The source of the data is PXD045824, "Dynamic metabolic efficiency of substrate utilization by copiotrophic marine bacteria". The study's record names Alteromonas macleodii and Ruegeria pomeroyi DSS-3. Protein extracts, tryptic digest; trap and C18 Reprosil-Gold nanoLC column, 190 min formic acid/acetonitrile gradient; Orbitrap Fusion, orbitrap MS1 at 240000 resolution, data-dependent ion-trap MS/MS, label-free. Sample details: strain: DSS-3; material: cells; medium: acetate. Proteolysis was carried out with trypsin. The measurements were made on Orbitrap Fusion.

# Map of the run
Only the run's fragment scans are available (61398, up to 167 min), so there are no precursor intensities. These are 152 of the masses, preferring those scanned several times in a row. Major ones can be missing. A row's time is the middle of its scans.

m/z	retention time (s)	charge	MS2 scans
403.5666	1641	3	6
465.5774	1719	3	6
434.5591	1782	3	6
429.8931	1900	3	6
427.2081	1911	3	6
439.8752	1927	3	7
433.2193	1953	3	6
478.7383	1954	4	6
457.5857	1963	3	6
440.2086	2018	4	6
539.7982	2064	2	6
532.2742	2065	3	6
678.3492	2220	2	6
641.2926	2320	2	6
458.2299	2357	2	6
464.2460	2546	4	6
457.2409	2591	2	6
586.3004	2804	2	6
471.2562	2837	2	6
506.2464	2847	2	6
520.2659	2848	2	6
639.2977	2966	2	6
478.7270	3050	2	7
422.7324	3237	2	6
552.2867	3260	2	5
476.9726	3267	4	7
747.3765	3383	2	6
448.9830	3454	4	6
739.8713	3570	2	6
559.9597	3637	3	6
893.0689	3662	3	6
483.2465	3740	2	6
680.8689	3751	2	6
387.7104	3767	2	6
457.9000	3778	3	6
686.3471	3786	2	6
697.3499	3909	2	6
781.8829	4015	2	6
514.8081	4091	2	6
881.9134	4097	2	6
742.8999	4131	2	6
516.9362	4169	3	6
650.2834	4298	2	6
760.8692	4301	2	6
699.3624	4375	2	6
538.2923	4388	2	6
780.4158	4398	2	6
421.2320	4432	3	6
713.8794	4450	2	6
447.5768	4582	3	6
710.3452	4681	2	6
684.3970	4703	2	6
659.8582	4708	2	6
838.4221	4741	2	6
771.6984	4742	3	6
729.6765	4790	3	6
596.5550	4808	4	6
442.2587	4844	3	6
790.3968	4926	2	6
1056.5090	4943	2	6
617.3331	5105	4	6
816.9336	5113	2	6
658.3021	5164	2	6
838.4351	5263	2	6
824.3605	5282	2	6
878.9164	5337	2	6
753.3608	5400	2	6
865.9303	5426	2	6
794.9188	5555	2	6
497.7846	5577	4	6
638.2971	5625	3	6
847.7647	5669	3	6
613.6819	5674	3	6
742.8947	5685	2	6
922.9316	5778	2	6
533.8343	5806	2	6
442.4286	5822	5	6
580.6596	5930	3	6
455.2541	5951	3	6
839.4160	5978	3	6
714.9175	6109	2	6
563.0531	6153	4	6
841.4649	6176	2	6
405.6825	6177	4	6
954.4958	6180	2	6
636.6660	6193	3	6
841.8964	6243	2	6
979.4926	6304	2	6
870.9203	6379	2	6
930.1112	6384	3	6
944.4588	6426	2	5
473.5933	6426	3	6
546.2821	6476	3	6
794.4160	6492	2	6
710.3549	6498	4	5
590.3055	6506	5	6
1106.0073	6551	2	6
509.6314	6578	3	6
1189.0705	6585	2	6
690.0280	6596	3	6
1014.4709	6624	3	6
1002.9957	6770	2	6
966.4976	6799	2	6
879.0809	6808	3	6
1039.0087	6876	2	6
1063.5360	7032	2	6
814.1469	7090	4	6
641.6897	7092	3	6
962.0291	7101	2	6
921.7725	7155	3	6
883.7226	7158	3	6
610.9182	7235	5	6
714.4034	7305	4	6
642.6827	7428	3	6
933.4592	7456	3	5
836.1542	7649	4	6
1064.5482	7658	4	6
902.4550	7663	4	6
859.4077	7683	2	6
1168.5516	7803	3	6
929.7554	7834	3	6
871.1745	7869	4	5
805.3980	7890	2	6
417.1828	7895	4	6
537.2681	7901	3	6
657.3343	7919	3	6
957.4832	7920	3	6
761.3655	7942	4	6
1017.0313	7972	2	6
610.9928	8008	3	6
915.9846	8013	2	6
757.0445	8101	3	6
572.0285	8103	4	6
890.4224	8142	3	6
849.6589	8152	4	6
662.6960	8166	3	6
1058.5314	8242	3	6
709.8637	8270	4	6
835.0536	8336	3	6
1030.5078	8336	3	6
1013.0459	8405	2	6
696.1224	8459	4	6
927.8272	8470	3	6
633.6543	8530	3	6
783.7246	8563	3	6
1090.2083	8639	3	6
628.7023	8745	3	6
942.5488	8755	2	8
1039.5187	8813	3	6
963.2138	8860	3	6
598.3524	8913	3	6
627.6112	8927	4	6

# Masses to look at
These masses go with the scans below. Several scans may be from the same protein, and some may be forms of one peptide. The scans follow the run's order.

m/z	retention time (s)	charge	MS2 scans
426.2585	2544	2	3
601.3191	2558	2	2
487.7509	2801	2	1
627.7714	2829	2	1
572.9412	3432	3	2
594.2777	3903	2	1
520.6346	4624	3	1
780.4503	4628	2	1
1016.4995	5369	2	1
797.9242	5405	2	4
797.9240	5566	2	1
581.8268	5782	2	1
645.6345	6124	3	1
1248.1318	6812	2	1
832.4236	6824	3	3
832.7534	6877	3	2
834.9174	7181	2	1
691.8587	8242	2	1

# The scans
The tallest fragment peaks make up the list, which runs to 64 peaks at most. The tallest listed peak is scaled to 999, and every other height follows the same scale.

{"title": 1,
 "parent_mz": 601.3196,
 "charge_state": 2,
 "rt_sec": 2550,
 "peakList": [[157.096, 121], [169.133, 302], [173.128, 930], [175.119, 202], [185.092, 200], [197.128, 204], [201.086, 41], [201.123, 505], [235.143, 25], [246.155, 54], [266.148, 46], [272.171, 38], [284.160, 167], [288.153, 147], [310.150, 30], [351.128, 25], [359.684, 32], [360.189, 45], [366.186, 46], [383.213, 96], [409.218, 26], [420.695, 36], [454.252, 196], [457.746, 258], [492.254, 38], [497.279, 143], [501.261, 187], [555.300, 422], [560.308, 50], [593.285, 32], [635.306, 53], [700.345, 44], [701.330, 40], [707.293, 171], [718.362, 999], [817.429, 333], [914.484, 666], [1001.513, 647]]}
Possible peptides:
1) TVSPVYTAHAR	99%
Fragment assignments: 157.096: int(SP-CO), 169.133: int(PV-CO), 173.128: a2, 175.119: y1, 185.092: int(SP), 197.128: int(PV), 201.123: b2, 246.155: y2, 266.148: int(VSP-H2O), 284.160: int(VSP), 288.153: b3, 310.150: int(TAH), 359.684: y6^2+, 360.189: int(PVY), 366.186: y3-NH3, 383.213: y3, 409.218: y7^2+, 454.252: y4, 457.746: y8^2+, 492.254: y9-H2O^2+, 501.261: y9^2+, 555.300: y5, 700.345: y6-H2O, 701.330: y6-NH3, 718.362: y6, 817.429: y7, 914.484: y8, 1001.513: y9

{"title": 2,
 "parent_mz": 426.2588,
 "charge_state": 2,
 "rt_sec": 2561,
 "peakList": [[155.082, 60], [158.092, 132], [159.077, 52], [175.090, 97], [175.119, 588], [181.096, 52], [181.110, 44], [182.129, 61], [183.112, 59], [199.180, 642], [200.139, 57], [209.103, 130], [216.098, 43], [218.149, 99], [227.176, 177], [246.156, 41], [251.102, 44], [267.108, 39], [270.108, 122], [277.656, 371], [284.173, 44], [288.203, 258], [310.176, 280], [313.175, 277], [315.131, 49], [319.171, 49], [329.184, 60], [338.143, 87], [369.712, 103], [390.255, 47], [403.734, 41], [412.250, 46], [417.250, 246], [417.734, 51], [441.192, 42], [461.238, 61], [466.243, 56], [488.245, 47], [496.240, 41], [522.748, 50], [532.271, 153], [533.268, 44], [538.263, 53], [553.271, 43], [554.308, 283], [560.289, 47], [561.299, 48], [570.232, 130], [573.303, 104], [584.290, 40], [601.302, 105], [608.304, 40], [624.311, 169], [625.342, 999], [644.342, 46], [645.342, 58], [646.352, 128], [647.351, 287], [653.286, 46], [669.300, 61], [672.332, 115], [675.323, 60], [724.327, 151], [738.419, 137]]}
Possible peptides:
1) LIAHELR	99%
Fragment assignments: 158.092: y1-NH3, 175.119: y1, 181.110: int(AH-CO), 199.180: a2, 209.103: int(AH), 227.176: b2, 267.108: int(HE), 277.656: y4^2+, 288.203: y2, 313.175: y5^2+, 369.712: y6^2+, 417.250: y3, 554.308: y4, 625.342: y5, 738.419: y6

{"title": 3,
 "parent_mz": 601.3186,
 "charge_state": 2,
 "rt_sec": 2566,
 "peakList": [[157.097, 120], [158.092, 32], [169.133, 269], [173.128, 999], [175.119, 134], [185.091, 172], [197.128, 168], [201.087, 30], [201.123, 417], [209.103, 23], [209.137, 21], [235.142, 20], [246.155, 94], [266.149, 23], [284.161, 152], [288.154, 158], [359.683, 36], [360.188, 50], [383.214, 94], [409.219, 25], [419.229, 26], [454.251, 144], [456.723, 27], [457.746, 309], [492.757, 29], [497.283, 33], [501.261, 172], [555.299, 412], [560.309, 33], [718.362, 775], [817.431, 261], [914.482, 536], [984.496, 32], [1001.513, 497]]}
The same precursor as scan 1 and at about the same time. Recurring here: that scan's y6, y6^2+, y7, y7^2+, y8, y8^2+, y9 and y9^2+.
Possible peptides:
1) TVSPVYTAHAR	99%
Fragment assignments: 157.097: int(SP-CO), 158.092: y1-NH3, 169.133: int(PV-CO), 173.128: a2, 175.119: y1, 185.091: int(SP), 197.128: int(PV), 201.123: b2, 209.103: int(AH), 246.155: y2, 266.149: int(VSP-H2O), 284.161: int(VSP), 288.154: b3, 359.683: y6^2+, 383.214: y3, 409.219: y7^2+, 454.251: y4, 457.746: y8^2+, 501.261: y9^2+, 555.299: y5, 718.362: y6, 817.431: y7, 914.482: y8, 984.496: y9-NH3, 1001.513: y9

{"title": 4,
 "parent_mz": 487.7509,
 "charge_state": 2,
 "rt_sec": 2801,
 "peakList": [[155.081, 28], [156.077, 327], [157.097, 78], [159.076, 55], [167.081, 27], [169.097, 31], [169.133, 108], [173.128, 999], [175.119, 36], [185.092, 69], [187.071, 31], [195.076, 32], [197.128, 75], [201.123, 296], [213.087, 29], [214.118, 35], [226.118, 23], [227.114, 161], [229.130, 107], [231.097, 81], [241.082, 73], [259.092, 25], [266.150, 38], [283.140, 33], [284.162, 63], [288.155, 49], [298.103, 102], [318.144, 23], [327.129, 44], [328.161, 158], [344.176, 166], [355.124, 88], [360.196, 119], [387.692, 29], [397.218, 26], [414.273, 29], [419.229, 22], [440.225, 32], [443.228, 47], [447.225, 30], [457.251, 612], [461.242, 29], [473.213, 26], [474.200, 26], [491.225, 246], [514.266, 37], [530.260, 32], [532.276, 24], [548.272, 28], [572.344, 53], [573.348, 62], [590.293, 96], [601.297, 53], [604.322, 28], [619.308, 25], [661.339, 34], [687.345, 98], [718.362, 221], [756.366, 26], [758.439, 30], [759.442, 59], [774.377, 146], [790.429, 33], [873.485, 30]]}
Against scan 3, this peptide measures about 227.14 Da lighter. Recurring here: scan 3's b2 and b3. Shifted by that mass: that scan's y3 to 156.077 (y1 here), y4 to 227.114 (y2 here), y5 to 328.161 (y3 here), y6 to 491.225 (y4 here), y7 to 590.293 (y5 here).
Possible peptides:
1) TVSPVYTAH	99%
Fragment assignments: 156.077: y1, 157.097: int(SP-CO), 167.081: int(SP-H2O), 169.133: int(PV-CO), 173.128: a2, 185.092: int(SP), 197.128: int(PV), 201.123: b2, 227.114: y2, 266.150: int(VSP-H2O), 284.162: int(VSP), 288.155: b3, 328.161: y3, 344.176: y6^2+, 387.692: y7^2+, 447.225: int(SPVY), 461.242: int(PVYT), 473.213: y4-H2O, 491.225: y4, 532.276: int(PVYTA), 590.293: y5, 687.345: y6, 756.366: y7-H2O, 774.377: y7

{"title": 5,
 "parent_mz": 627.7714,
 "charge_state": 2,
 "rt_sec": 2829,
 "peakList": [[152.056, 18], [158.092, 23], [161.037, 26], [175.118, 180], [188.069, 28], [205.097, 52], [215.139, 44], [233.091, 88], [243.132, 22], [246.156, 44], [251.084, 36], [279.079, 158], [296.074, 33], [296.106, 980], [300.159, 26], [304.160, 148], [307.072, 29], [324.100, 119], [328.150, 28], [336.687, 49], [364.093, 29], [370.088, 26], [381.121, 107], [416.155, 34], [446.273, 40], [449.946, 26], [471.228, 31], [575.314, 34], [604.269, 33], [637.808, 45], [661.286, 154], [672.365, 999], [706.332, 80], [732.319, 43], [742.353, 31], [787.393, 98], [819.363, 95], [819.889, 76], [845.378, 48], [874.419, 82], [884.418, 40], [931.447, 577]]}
Possible peptides:
1) C(cam)YGSDPETVAR	99%
Fragment assignments: 158.092: y1-NH3, 175.118: y1, 246.156: y2, 296.106: a2, 324.100: b2, 328.150: int(PET), 336.687: y6^2+, 381.121: b3, 446.273: y4, 575.314: y5, 672.365: y6, 787.393: y7, 874.419: y8, 931.447: y9

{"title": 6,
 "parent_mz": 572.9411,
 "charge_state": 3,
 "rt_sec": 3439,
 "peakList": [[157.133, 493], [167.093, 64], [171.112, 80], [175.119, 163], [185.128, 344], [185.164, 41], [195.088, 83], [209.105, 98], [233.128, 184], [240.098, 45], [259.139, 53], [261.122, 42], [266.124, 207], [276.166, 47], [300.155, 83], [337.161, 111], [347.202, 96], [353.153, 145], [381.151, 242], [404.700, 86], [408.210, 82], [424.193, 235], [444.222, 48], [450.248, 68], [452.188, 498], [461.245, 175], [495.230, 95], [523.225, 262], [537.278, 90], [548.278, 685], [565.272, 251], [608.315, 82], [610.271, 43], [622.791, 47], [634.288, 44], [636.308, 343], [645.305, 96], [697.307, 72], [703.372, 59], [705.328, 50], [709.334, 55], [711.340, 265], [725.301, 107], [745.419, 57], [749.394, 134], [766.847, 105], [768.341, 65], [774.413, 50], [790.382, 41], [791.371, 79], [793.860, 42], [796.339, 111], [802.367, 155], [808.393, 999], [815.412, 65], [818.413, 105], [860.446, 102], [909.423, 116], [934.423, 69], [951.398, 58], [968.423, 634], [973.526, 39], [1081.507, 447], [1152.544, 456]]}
Possible peptides:
1) IADAGHAIC(cam)PYSNATR	99%
Fragment assignments: 157.133: a2, 167.093: int(GH-CO), 175.119: y1, 185.128: b2, 195.088: int(GH), 209.105: int(HA), 233.128: int(PY-CO), 259.139: y2-NH3, 261.122: int(PY), 266.124: int(AGH), 276.166: y2, 300.155: b3, 337.161: int(AGHA), 347.202: y3, 381.151: int(DAGH), 404.700: y7^2+, 444.222: y4-NH3, 461.245: y4, 537.278: a6, 548.278: y5, 565.272: b6, 608.315: a7, 636.308: b7, 645.305: y11^2+, 709.334: y13^2+, 711.340: y6, 749.394: b8, 766.847: y14^2+, 790.382: y7-H2O, 791.371: y7-NH3, 793.860: y15-NH3^2+, 802.367: y15^2+, 808.393: y7, 909.423: b9, 951.398: y8-NH3, 968.423: y8, 1081.507: y9, 1152.544: y10

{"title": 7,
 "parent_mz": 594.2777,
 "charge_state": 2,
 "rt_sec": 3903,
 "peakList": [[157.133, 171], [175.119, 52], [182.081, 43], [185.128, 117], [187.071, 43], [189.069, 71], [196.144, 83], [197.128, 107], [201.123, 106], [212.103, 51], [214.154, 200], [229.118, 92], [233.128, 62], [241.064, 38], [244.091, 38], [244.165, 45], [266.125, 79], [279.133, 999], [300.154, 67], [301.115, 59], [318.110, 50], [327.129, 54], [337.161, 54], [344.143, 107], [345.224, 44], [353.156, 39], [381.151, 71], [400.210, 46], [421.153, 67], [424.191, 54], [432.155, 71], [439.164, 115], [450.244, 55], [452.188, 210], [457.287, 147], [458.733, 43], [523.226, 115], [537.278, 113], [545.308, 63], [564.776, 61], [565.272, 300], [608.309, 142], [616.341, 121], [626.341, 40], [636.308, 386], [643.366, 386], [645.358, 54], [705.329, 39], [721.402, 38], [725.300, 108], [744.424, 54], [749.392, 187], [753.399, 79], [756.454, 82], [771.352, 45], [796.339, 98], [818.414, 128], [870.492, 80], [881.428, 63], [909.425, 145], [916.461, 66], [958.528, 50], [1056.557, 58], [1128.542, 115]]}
Compared with scan 6, this peptide measures about 529.26 Da lighter. Shared peaks include scan 6's b2, b3, b6, b7, b8 and b9. Moved by the same mass: scan 6's y6 to 182.081 (y1 here), y7 to 279.133 (y2 here), y8 to 439.164 (y3 here).
Possible peptides:
1) IADAGHAIC(cam)PY	99%
Fragment assignments: 157.133: a2, 182.081: y1, 185.128: b2, 244.091: int(DAG), 266.125: int(AGH), 279.133: y2, 300.154: b3, 337.161: int(AGHA), 381.151: int(DAGH), 421.153: y3-H2O, 439.164: y3, 537.278: a6, 565.272: b6, 636.308: b7, 721.402: a8, 749.392: b8, 881.428: a9, 909.425: b9

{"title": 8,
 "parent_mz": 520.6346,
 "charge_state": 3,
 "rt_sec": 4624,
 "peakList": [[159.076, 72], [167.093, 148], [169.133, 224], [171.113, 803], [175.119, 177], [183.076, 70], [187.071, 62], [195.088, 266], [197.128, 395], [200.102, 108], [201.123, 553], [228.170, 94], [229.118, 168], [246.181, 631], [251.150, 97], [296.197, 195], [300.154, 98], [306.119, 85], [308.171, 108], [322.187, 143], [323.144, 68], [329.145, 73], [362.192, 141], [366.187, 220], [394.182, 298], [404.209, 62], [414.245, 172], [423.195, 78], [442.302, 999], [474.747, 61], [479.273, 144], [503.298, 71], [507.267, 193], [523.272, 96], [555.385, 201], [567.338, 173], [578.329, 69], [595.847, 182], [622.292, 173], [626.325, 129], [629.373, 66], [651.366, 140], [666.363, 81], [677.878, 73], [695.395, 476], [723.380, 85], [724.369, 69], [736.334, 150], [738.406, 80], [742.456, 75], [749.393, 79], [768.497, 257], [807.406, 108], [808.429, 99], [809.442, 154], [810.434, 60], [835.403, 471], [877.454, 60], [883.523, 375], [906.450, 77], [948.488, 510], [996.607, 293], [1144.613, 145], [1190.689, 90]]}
Possible peptides:
1) AVAQGHLDGGVLPVVK	99%
Fragment assignments: 171.113: b2, 228.170: y2-H2O, 246.181: y2, 296.197: int(PVV), 308.171: int(GHL), 323.144: int(QGH), 329.145: int(DGGV), 394.182: int(AQGH), 423.195: int(GHLD), 442.302: y4, 555.385: y5, 567.338: y11^2+, 595.847: y12^2+, 651.366: y13-NH3^2+, 695.395: y14^2+, 768.497: y8, 883.523: y9, 906.450: b10, 996.607: y10, 1190.689: y12

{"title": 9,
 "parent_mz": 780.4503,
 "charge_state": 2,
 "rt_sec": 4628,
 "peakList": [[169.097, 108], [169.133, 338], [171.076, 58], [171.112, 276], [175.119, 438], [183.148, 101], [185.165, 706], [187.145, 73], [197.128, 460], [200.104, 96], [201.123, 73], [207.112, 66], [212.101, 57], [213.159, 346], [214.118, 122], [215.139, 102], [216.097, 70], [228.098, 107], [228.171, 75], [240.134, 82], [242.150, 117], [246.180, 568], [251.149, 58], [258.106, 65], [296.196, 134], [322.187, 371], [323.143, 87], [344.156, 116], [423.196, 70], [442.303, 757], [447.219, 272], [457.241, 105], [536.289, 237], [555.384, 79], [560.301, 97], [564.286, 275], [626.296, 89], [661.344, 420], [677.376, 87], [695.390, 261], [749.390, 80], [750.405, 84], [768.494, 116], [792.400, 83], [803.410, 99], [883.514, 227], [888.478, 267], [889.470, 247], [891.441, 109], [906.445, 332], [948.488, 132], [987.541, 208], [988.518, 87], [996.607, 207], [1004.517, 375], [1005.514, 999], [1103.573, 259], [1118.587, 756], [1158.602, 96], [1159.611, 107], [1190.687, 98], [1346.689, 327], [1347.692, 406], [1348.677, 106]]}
The same neutral mass as scan 8, in a different charge state and at about the same time. Shared peaks include that scan's y2, y4, y5, y8, y9, y10, y12 and y14^2+.
Possible peptides:
1) AVAQGHLDGGVLPVVK	99%
Fragment assignments: 171.112: b2, 214.118: int(GGV), 228.171: y2-H2O, 242.150: b3, 246.180: y2, 296.196: int(PVV), 323.143: int(QGH), 423.196: int(GHLD), 442.303: y4, 536.289: a6, 555.384: y5, 564.286: b6, 677.376: b7, 695.390: y14^2+, 768.494: y8, 792.400: b8, 883.514: y9, 906.445: b10, 996.607: y10, 1005.514: b11, 1118.587: b12, 1190.687: y12
Probable co-eluting peptide: LVSTGNVNITINGEK/2 at m/z 779.92, with 213.159: b2, 447.219: y4, 560.301: y5, 888.478: y8, 987.541: y9, 1158.602: y11, 1346.689: y13

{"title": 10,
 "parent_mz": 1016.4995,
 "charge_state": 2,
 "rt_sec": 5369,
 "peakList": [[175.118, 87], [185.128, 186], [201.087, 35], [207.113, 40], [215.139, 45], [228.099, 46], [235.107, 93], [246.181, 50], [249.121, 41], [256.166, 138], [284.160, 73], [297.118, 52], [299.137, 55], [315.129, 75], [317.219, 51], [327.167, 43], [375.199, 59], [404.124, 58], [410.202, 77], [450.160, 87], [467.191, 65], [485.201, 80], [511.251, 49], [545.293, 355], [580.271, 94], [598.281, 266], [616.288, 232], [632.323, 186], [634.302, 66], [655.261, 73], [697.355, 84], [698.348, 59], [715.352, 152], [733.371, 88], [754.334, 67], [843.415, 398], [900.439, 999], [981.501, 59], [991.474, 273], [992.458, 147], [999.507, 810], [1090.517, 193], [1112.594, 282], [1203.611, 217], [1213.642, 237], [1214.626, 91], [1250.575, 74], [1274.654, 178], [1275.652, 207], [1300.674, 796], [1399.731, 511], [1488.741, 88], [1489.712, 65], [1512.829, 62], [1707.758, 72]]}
Possible peptides:
1) ALAAGC(cam)DVALVC(cam)NQTLAER	99%
Fragment assignments: 175.118: y1, 185.128: b2, 256.166: b3, 375.199: y3, 991.474: y8, 1090.517: y9, 1203.611: y10, 1274.654: y11, 1275.652: y11 M+1, 1488.741: y13
Probable co-eluting peptide: STGSSTLVSTIVGPNSPSDVK/2 at m/z 1017.02, with 246.181: y2, 545.293: y5, 632.323: y6, 634.302: b7, 733.371: b8, 843.415: y8, 900.439: y9, 999.507: y10, 1112.594: y11, 1213.642: y12, 1300.674: y13, 1399.731: y14, 1512.829: y15

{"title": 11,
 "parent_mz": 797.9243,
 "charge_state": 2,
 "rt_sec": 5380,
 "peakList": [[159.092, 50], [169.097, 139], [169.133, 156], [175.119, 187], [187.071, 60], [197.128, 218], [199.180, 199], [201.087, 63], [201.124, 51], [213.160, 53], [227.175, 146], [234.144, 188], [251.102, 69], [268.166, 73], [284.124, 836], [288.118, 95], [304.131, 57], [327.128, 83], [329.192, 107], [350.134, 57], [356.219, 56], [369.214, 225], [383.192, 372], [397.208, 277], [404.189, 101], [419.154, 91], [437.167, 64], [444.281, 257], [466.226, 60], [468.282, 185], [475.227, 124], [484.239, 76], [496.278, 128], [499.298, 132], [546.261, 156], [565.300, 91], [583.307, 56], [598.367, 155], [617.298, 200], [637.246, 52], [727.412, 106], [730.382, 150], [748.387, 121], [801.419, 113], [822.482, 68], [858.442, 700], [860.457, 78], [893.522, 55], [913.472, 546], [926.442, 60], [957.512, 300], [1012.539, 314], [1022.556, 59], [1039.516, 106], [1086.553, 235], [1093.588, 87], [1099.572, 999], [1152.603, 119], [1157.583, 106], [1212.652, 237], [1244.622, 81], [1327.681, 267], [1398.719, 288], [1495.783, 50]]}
Possible peptides:
1) VPADISVDAEVGIGPR	99%
Fragment assignments: 169.097: int(PA), 169.133: a2, 175.119: y1, 187.071: int(AD), 197.128: b2, 201.087: int(AE), 201.124: int(IS), 268.166: b3, 284.124: int(PAD), 329.192: y3, 383.192: b4, 397.208: int(PADI), 468.282: a5, 484.239: int(PADIS), 496.278: b5, 499.298: y5, 565.300: b6-H2O, 583.307: b6, 598.367: y6, 727.412: y7, 748.387: y15^2+, 913.472: y9, 1012.539: y10, 1099.572: y11, 1212.652: y12, 1327.681: y13, 1398.719: y14, 1495.783: y15
Probable co-eluting peptide: LLEFAEAHQIPISK/2 at m/z 798.44, with 227.175: b2, 234.144: y2, 356.219: b3, 444.281: y4, 822.482: y7, 893.522: y8, 1022.556: y9, 1039.516: b9, 1152.603: b10

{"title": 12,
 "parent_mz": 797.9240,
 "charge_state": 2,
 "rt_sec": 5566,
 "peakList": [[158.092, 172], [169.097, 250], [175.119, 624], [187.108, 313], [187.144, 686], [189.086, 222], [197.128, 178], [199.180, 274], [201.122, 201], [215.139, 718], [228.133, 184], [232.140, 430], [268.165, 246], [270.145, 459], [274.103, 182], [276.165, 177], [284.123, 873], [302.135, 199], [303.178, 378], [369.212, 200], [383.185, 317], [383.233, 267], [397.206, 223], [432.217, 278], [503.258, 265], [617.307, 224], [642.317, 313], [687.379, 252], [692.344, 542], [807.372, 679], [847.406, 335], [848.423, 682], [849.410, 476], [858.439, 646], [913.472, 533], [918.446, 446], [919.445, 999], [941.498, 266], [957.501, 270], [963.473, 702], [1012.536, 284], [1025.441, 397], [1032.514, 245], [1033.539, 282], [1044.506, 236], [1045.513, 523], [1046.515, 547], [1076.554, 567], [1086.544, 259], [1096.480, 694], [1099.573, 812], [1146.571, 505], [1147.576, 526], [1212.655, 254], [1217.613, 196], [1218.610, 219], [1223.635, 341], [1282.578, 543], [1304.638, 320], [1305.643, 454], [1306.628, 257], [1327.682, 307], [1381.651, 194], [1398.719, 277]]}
Same precursor as scan 11, but 3 min later. The peaks in common include that scan's b3, y1, y9, y10, y11, y12, y13 and y14.
Possible peptides:
1) VPADISVDAEVGIGPR	90%
Fragment assignments: 158.092: y1-NH3, 175.119: y1, 197.128: b2, 268.165: b3, 913.472: y9, 1012.536: y10, 1099.573: y11, 1212.655: y12, 1327.682: y13, 1398.719: y14

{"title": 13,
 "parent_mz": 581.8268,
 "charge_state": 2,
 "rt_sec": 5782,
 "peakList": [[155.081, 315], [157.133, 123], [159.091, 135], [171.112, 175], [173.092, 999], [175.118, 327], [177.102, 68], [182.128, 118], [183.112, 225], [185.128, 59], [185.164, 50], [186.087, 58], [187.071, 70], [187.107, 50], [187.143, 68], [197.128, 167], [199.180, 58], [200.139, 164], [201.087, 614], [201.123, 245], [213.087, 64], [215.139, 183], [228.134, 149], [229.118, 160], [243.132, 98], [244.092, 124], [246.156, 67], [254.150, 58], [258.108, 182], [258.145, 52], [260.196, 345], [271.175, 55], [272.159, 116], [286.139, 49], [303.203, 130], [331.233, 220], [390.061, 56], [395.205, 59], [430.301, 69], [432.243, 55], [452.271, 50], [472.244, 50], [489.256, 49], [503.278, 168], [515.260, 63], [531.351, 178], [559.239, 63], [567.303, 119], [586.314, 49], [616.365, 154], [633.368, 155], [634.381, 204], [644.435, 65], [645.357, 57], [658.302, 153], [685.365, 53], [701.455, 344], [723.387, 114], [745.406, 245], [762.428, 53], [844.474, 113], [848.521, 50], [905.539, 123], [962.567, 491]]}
Possible peptides:
1) AEGGFGLTVALK	99%
Fragment assignments: 173.092: a2, 201.087: b2, 244.092: int(EGG), 254.150: int(GLT-H2O), 258.108: b3, 260.196: y2, 272.159: int(GLT), 331.233: y3, 430.301: y4, 531.351: y5, 644.435: y6, 701.455: y7, 848.521: y8, 905.539: y9, 962.567: y10

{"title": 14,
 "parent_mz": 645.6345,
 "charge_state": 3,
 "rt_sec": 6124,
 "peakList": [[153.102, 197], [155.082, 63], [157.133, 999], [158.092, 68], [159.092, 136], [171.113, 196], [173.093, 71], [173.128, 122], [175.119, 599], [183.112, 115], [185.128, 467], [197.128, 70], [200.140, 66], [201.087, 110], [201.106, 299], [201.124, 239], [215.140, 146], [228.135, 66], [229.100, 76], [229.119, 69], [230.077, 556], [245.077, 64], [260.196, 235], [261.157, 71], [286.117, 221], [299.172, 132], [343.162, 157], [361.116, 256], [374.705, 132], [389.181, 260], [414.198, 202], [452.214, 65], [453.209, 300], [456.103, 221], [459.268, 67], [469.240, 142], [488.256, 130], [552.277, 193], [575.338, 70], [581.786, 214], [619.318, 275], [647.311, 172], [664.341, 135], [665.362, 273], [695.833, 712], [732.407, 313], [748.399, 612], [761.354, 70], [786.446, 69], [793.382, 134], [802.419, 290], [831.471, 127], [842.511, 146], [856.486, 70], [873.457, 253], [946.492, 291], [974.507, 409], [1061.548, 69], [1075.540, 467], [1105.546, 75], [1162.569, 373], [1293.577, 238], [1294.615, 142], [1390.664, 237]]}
Possible peptides:
1) ALNDMPMGMTAHLVYDR	99%
Fragment assignments: 155.082: int(TA-H2O), 157.133: a2, 158.092: y1-NH3, 173.093: int(TA), 175.119: y1, 185.128: b2, 200.140: int(LN-CO), 201.106: int(MP-CO), 228.135: int(LN), 229.100: int(MP), 230.077: int(ND), 299.172: b3, 343.162: int(LND), 361.116: int(NDM), 414.198: b4, 453.209: y3, 552.277: y4, 581.786: y10^2+, 647.311: y11^2+, 665.362: y5, 695.833: y12^2+, 761.354: y13^2+, 802.419: y6, 873.457: y7, 974.507: y8, 1105.546: y9, 1162.569: y10, 1390.664: y12

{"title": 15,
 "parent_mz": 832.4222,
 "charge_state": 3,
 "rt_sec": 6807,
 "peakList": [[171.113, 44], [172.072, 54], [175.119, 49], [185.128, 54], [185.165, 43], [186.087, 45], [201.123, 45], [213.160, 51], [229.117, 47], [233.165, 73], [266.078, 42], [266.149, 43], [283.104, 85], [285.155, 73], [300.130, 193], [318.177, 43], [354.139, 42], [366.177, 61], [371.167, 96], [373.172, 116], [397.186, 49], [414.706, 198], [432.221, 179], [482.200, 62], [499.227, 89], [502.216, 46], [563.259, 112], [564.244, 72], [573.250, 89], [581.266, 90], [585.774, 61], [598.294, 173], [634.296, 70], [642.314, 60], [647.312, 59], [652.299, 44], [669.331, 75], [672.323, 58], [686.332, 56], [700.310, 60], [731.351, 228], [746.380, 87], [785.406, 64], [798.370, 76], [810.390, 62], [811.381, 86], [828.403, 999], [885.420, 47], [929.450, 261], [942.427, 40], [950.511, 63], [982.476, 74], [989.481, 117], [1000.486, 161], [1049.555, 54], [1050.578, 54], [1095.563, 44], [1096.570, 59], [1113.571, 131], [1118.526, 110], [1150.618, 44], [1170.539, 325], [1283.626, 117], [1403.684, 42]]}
Possible peptides:
1) NGQAQVAESGLDLVLATPPAMGGNGK	99%
Fragment assignments: 171.113: int(VA), 172.072: b2, 185.128: int(LA), 185.165: int(LV-CO), 186.087: int(GQ), 201.123: int(LD-CO), 213.160: int(LV), 229.117: int(LD), 266.149: int(PPA), 283.104: b3-NH3, 300.130: b3, 318.177: y3, 354.139: b4-NH3, 366.177: y8^2+, 371.167: b4, 373.172: int(SGLD), 414.706: y9^2+, 432.221: y5, 482.200: b5-NH3, 499.227: b5, 563.259: y6, 581.266: b6-NH3, 598.294: b6, 634.296: y7, 652.299: b7-NH3, 669.331: b7, 731.351: y8, 798.370: b8, 811.381: y9-NH3, 828.403: y9, 929.450: y10, 942.427: b10, 982.476: y11-H2O, 1000.486: y11, 1095.563: y12-H2O, 1096.570: y12-H2O M+1, 1113.571: y12, 1170.539: b12, 1283.626: b13
Probable co-eluting peptide: LFGNLEGWVQSGEAR/2 at m/z 831.91, with 175.119: y1, 647.312: y6, 746.380: y7, 989.481: y9, 1118.526: y10

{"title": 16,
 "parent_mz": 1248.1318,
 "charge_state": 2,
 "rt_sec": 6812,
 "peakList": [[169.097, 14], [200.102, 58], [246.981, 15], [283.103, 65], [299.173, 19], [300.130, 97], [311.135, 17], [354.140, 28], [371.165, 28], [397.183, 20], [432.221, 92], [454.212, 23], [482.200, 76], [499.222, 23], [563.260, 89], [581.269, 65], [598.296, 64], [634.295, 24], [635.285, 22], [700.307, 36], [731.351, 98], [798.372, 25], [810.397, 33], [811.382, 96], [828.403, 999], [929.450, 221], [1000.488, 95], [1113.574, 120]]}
The same neutral mass as scan 15, in a different charge state and at about the same time. The peaks in common include that scan's y5, y6, y7, y8, y9, y10, y11 and y12.
Possible peptides:
1) NGQAQVAESGLDLVLATPPAMGGNGK	99%
Fragment assignments: 169.097: int(PA), 200.102: int(QA), 283.103: b3-NH3, 299.173: int(AQV), 300.130: b3, 354.140: b4-NH3, 371.165: b4, 432.221: y5, 454.212: int(PPAMG), 482.200: b5-NH3, 499.222: b5, 563.260: y6, 581.269: b6-NH3, 598.296: b6, 634.295: y7, 731.351: y8, 798.372: b8, 811.382: y9-NH3, 828.403: y9, 929.450: y10, 1000.488: y11, 1113.574: y12

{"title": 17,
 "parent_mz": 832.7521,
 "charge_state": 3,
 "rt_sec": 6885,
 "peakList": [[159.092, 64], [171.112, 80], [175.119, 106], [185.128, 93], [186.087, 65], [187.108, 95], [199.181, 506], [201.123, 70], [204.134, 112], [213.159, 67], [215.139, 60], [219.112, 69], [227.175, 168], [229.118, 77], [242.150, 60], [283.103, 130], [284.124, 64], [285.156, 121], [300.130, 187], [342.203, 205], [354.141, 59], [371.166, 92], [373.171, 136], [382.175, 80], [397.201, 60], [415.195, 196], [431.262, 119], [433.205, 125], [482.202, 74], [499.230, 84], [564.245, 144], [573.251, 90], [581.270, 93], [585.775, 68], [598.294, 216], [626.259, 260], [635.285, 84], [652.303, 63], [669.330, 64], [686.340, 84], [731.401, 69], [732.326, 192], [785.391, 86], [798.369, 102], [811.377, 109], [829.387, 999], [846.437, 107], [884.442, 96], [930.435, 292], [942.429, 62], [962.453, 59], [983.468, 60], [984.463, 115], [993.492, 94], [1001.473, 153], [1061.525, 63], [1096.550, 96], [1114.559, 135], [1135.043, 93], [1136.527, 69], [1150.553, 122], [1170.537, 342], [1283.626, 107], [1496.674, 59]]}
Against scan 16, the neutral mass is about 0.99 Da heavier. The peaks in common include that scan's b3, b4, b5, b6 and b8. Moved by the same mass: scan 16's y5 to 433.205, y6 to 564.245, y7 to 635.285, y8 to 732.326, y9 to 829.387.
Possible peptides:
1) NGQAQVAESGLDLVLATPPAMGGN(deam)GK	95%
Fragment assignments: 171.112: int(VA), 185.128: int(LA), 186.087: int(GQ), 187.108: y2-NH3, 201.123: int(LD-CO), 204.134: y2, 213.159: int(LV), 229.118: int(LD), 283.103: b3-NH3, 300.130: b3, 342.203: int(LDL), 354.141: b4-NH3, 371.166: b4, 373.171: int(SGLD), 415.195: y9^2+, 433.205: y5, 482.202: b5-NH3, 499.230: b5, 564.245: y6, 581.270: b6-NH3, 598.294: b6, 635.285: y7, 652.303: b7-NH3, 669.330: b7, 732.326: y8, 798.369: b8, 829.387: y9, 930.435: y10, 942.429: b10, 983.468: y11-H2O, 1001.473: y11, 1096.550: y12-H2O, 1114.559: y12, 1170.537: b12, 1283.626: b13

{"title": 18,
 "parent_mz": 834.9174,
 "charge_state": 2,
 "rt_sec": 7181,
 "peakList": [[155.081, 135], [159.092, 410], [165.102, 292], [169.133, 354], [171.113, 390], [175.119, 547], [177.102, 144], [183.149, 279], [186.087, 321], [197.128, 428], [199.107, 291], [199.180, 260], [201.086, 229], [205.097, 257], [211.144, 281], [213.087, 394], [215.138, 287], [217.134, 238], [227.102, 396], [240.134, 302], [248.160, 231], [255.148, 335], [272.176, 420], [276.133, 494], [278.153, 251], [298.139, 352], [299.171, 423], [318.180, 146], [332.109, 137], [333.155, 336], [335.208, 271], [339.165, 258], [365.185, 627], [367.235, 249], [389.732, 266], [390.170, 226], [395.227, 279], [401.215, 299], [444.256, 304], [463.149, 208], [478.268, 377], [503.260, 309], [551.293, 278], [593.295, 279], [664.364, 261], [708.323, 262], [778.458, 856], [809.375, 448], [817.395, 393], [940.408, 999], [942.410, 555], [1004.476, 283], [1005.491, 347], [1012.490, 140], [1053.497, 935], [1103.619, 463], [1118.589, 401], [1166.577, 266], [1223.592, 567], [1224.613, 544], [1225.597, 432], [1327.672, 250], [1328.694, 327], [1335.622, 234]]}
Possible peptides:
1) IGFQGLIMTDDISMK	99%
Fragment assignments: 171.113: b2, 278.153: y2, 299.171: int(QGL), 318.180: b3, 332.109: int(TDD), 333.155: int(GFQ), 365.185: y3, 463.149: int(MTDD), 478.268: y4, 503.260: b5, 593.295: y5, 708.323: y6, 809.375: y7, 940.408: y8, 1053.497: y9, 1166.577: y10, 1223.592: y11

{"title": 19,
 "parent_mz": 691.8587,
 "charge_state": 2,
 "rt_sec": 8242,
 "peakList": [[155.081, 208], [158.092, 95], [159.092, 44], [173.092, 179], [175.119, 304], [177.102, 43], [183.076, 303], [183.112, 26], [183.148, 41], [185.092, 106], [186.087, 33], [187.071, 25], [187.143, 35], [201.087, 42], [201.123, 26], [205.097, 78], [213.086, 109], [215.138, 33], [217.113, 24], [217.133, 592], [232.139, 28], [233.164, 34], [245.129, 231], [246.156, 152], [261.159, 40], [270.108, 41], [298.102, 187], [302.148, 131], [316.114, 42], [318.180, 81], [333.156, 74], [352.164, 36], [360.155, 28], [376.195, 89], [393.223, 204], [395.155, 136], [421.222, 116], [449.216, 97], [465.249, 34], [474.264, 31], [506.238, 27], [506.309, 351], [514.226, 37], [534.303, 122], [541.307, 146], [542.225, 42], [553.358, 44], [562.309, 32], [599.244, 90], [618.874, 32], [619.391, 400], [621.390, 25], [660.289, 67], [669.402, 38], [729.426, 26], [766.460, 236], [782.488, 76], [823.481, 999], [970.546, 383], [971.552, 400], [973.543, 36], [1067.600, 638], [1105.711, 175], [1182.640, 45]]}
Possible peptides:
1) EADPFGFILFAR	99%
Fragment assignments: 158.092: y1-NH3, 173.092: a2, 175.119: y1, 177.102: int(FG-CO), 183.076: b2-H2O, 185.092: int(DP-CO), 187.071: int(AD), 201.087: b2, 205.097: int(FG), 213.086: int(DP), 217.133: int(PF-CO), 233.164: int(FI-CO), 245.129: int(PF), 246.156: y2, 261.159: int(FI), 298.102: b3-H2O, 302.148: int(PFG), 316.114: b3, 318.180: int(GFI), 352.164: int(FGF), 360.155: int(DPF), 376.195: y3-NH3, 393.223: y3, 395.155: b4-H2O, 449.216: int(PFGF), 465.249: int(FGFI), 506.309: y4, 534.303: y9^2+, 542.225: b5-H2O, 599.244: b6-H2O, 619.391: y5, 766.460: y6, 823.481: y7, 970.546: y8, 971.552: y8 M+1, 1067.600: y9

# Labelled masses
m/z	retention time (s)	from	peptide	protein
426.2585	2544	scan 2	LIAHELR	beta-N-acetylhexosaminidase (Q5LQI8)
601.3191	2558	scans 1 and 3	TVSPVYTAHAR	ohr
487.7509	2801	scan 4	TVSPVYTAH	ohr
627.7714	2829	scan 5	C(cam)YGSDPETVAR	beta-N-acetylhexosaminidase (Q5LQI8)
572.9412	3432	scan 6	IADAGHAIC(cam)PYSNATR	ohr
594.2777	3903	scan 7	IADAGHAIC(cam)PY	ohr
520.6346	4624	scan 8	AVAQGHLDGGVLPVVK	beta-N-acetylhexosaminidase (Q5LQI8)
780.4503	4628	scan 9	AVAQGHLDGGVLPVVK	beta-N-acetylhexosaminidase (Q5LQI8)
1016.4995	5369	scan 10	ALAAGC(cam)DVALVC(cam)NQTLAER	beta-N-acetylhexosaminidase (Q5LQI8)
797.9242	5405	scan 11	VPADISVDAEVGIGPR	ohr
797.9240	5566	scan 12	VPADISVDAEVGIGPR	ohr
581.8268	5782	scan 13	AEGGFGLTVALK	ohr
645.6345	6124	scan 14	ALNDMPMGMTAHLVYDR	beta-N-acetylhexosaminidase (Q5LQI8)
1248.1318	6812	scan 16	NGQAQVAESGLDLVLATPPAMGGNGK	ohr
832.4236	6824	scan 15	NGQAQVAESGLDLVLATPPAMGGNGK	ohr
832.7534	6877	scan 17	NGQAQVAESGLDLVLATPPAMGGN(deam)GK	ohr
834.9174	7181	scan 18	IGFQGLIMTDDISMK	beta-N-acetylhexosaminidase (Q5LQI8)
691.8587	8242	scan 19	EADPFGFILFAR	beta-N-acetylhexosaminidase (Q5LQI8)

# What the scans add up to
- Scans 1, 3, 4, 6, 7, 11, 12, 13, 15, 16 and 17: 7 peptides of Organic hydroperoxide resistance protein (ohr, Q5LX35). These scans cover residues 6-16, 22-47, 80-107 and 121-136 of its 146 residues.
- Scans 2, 5, 8, 9, 10, 14, 18 and 19: 7 peptides of beta-N-acetylhexosaminidase (SPO2502, Q5LQI8). These scans cover residues 25-36, 105-111, 138-148, 152-167, 203-219, 239-253 and 266-284 of its 335 residues.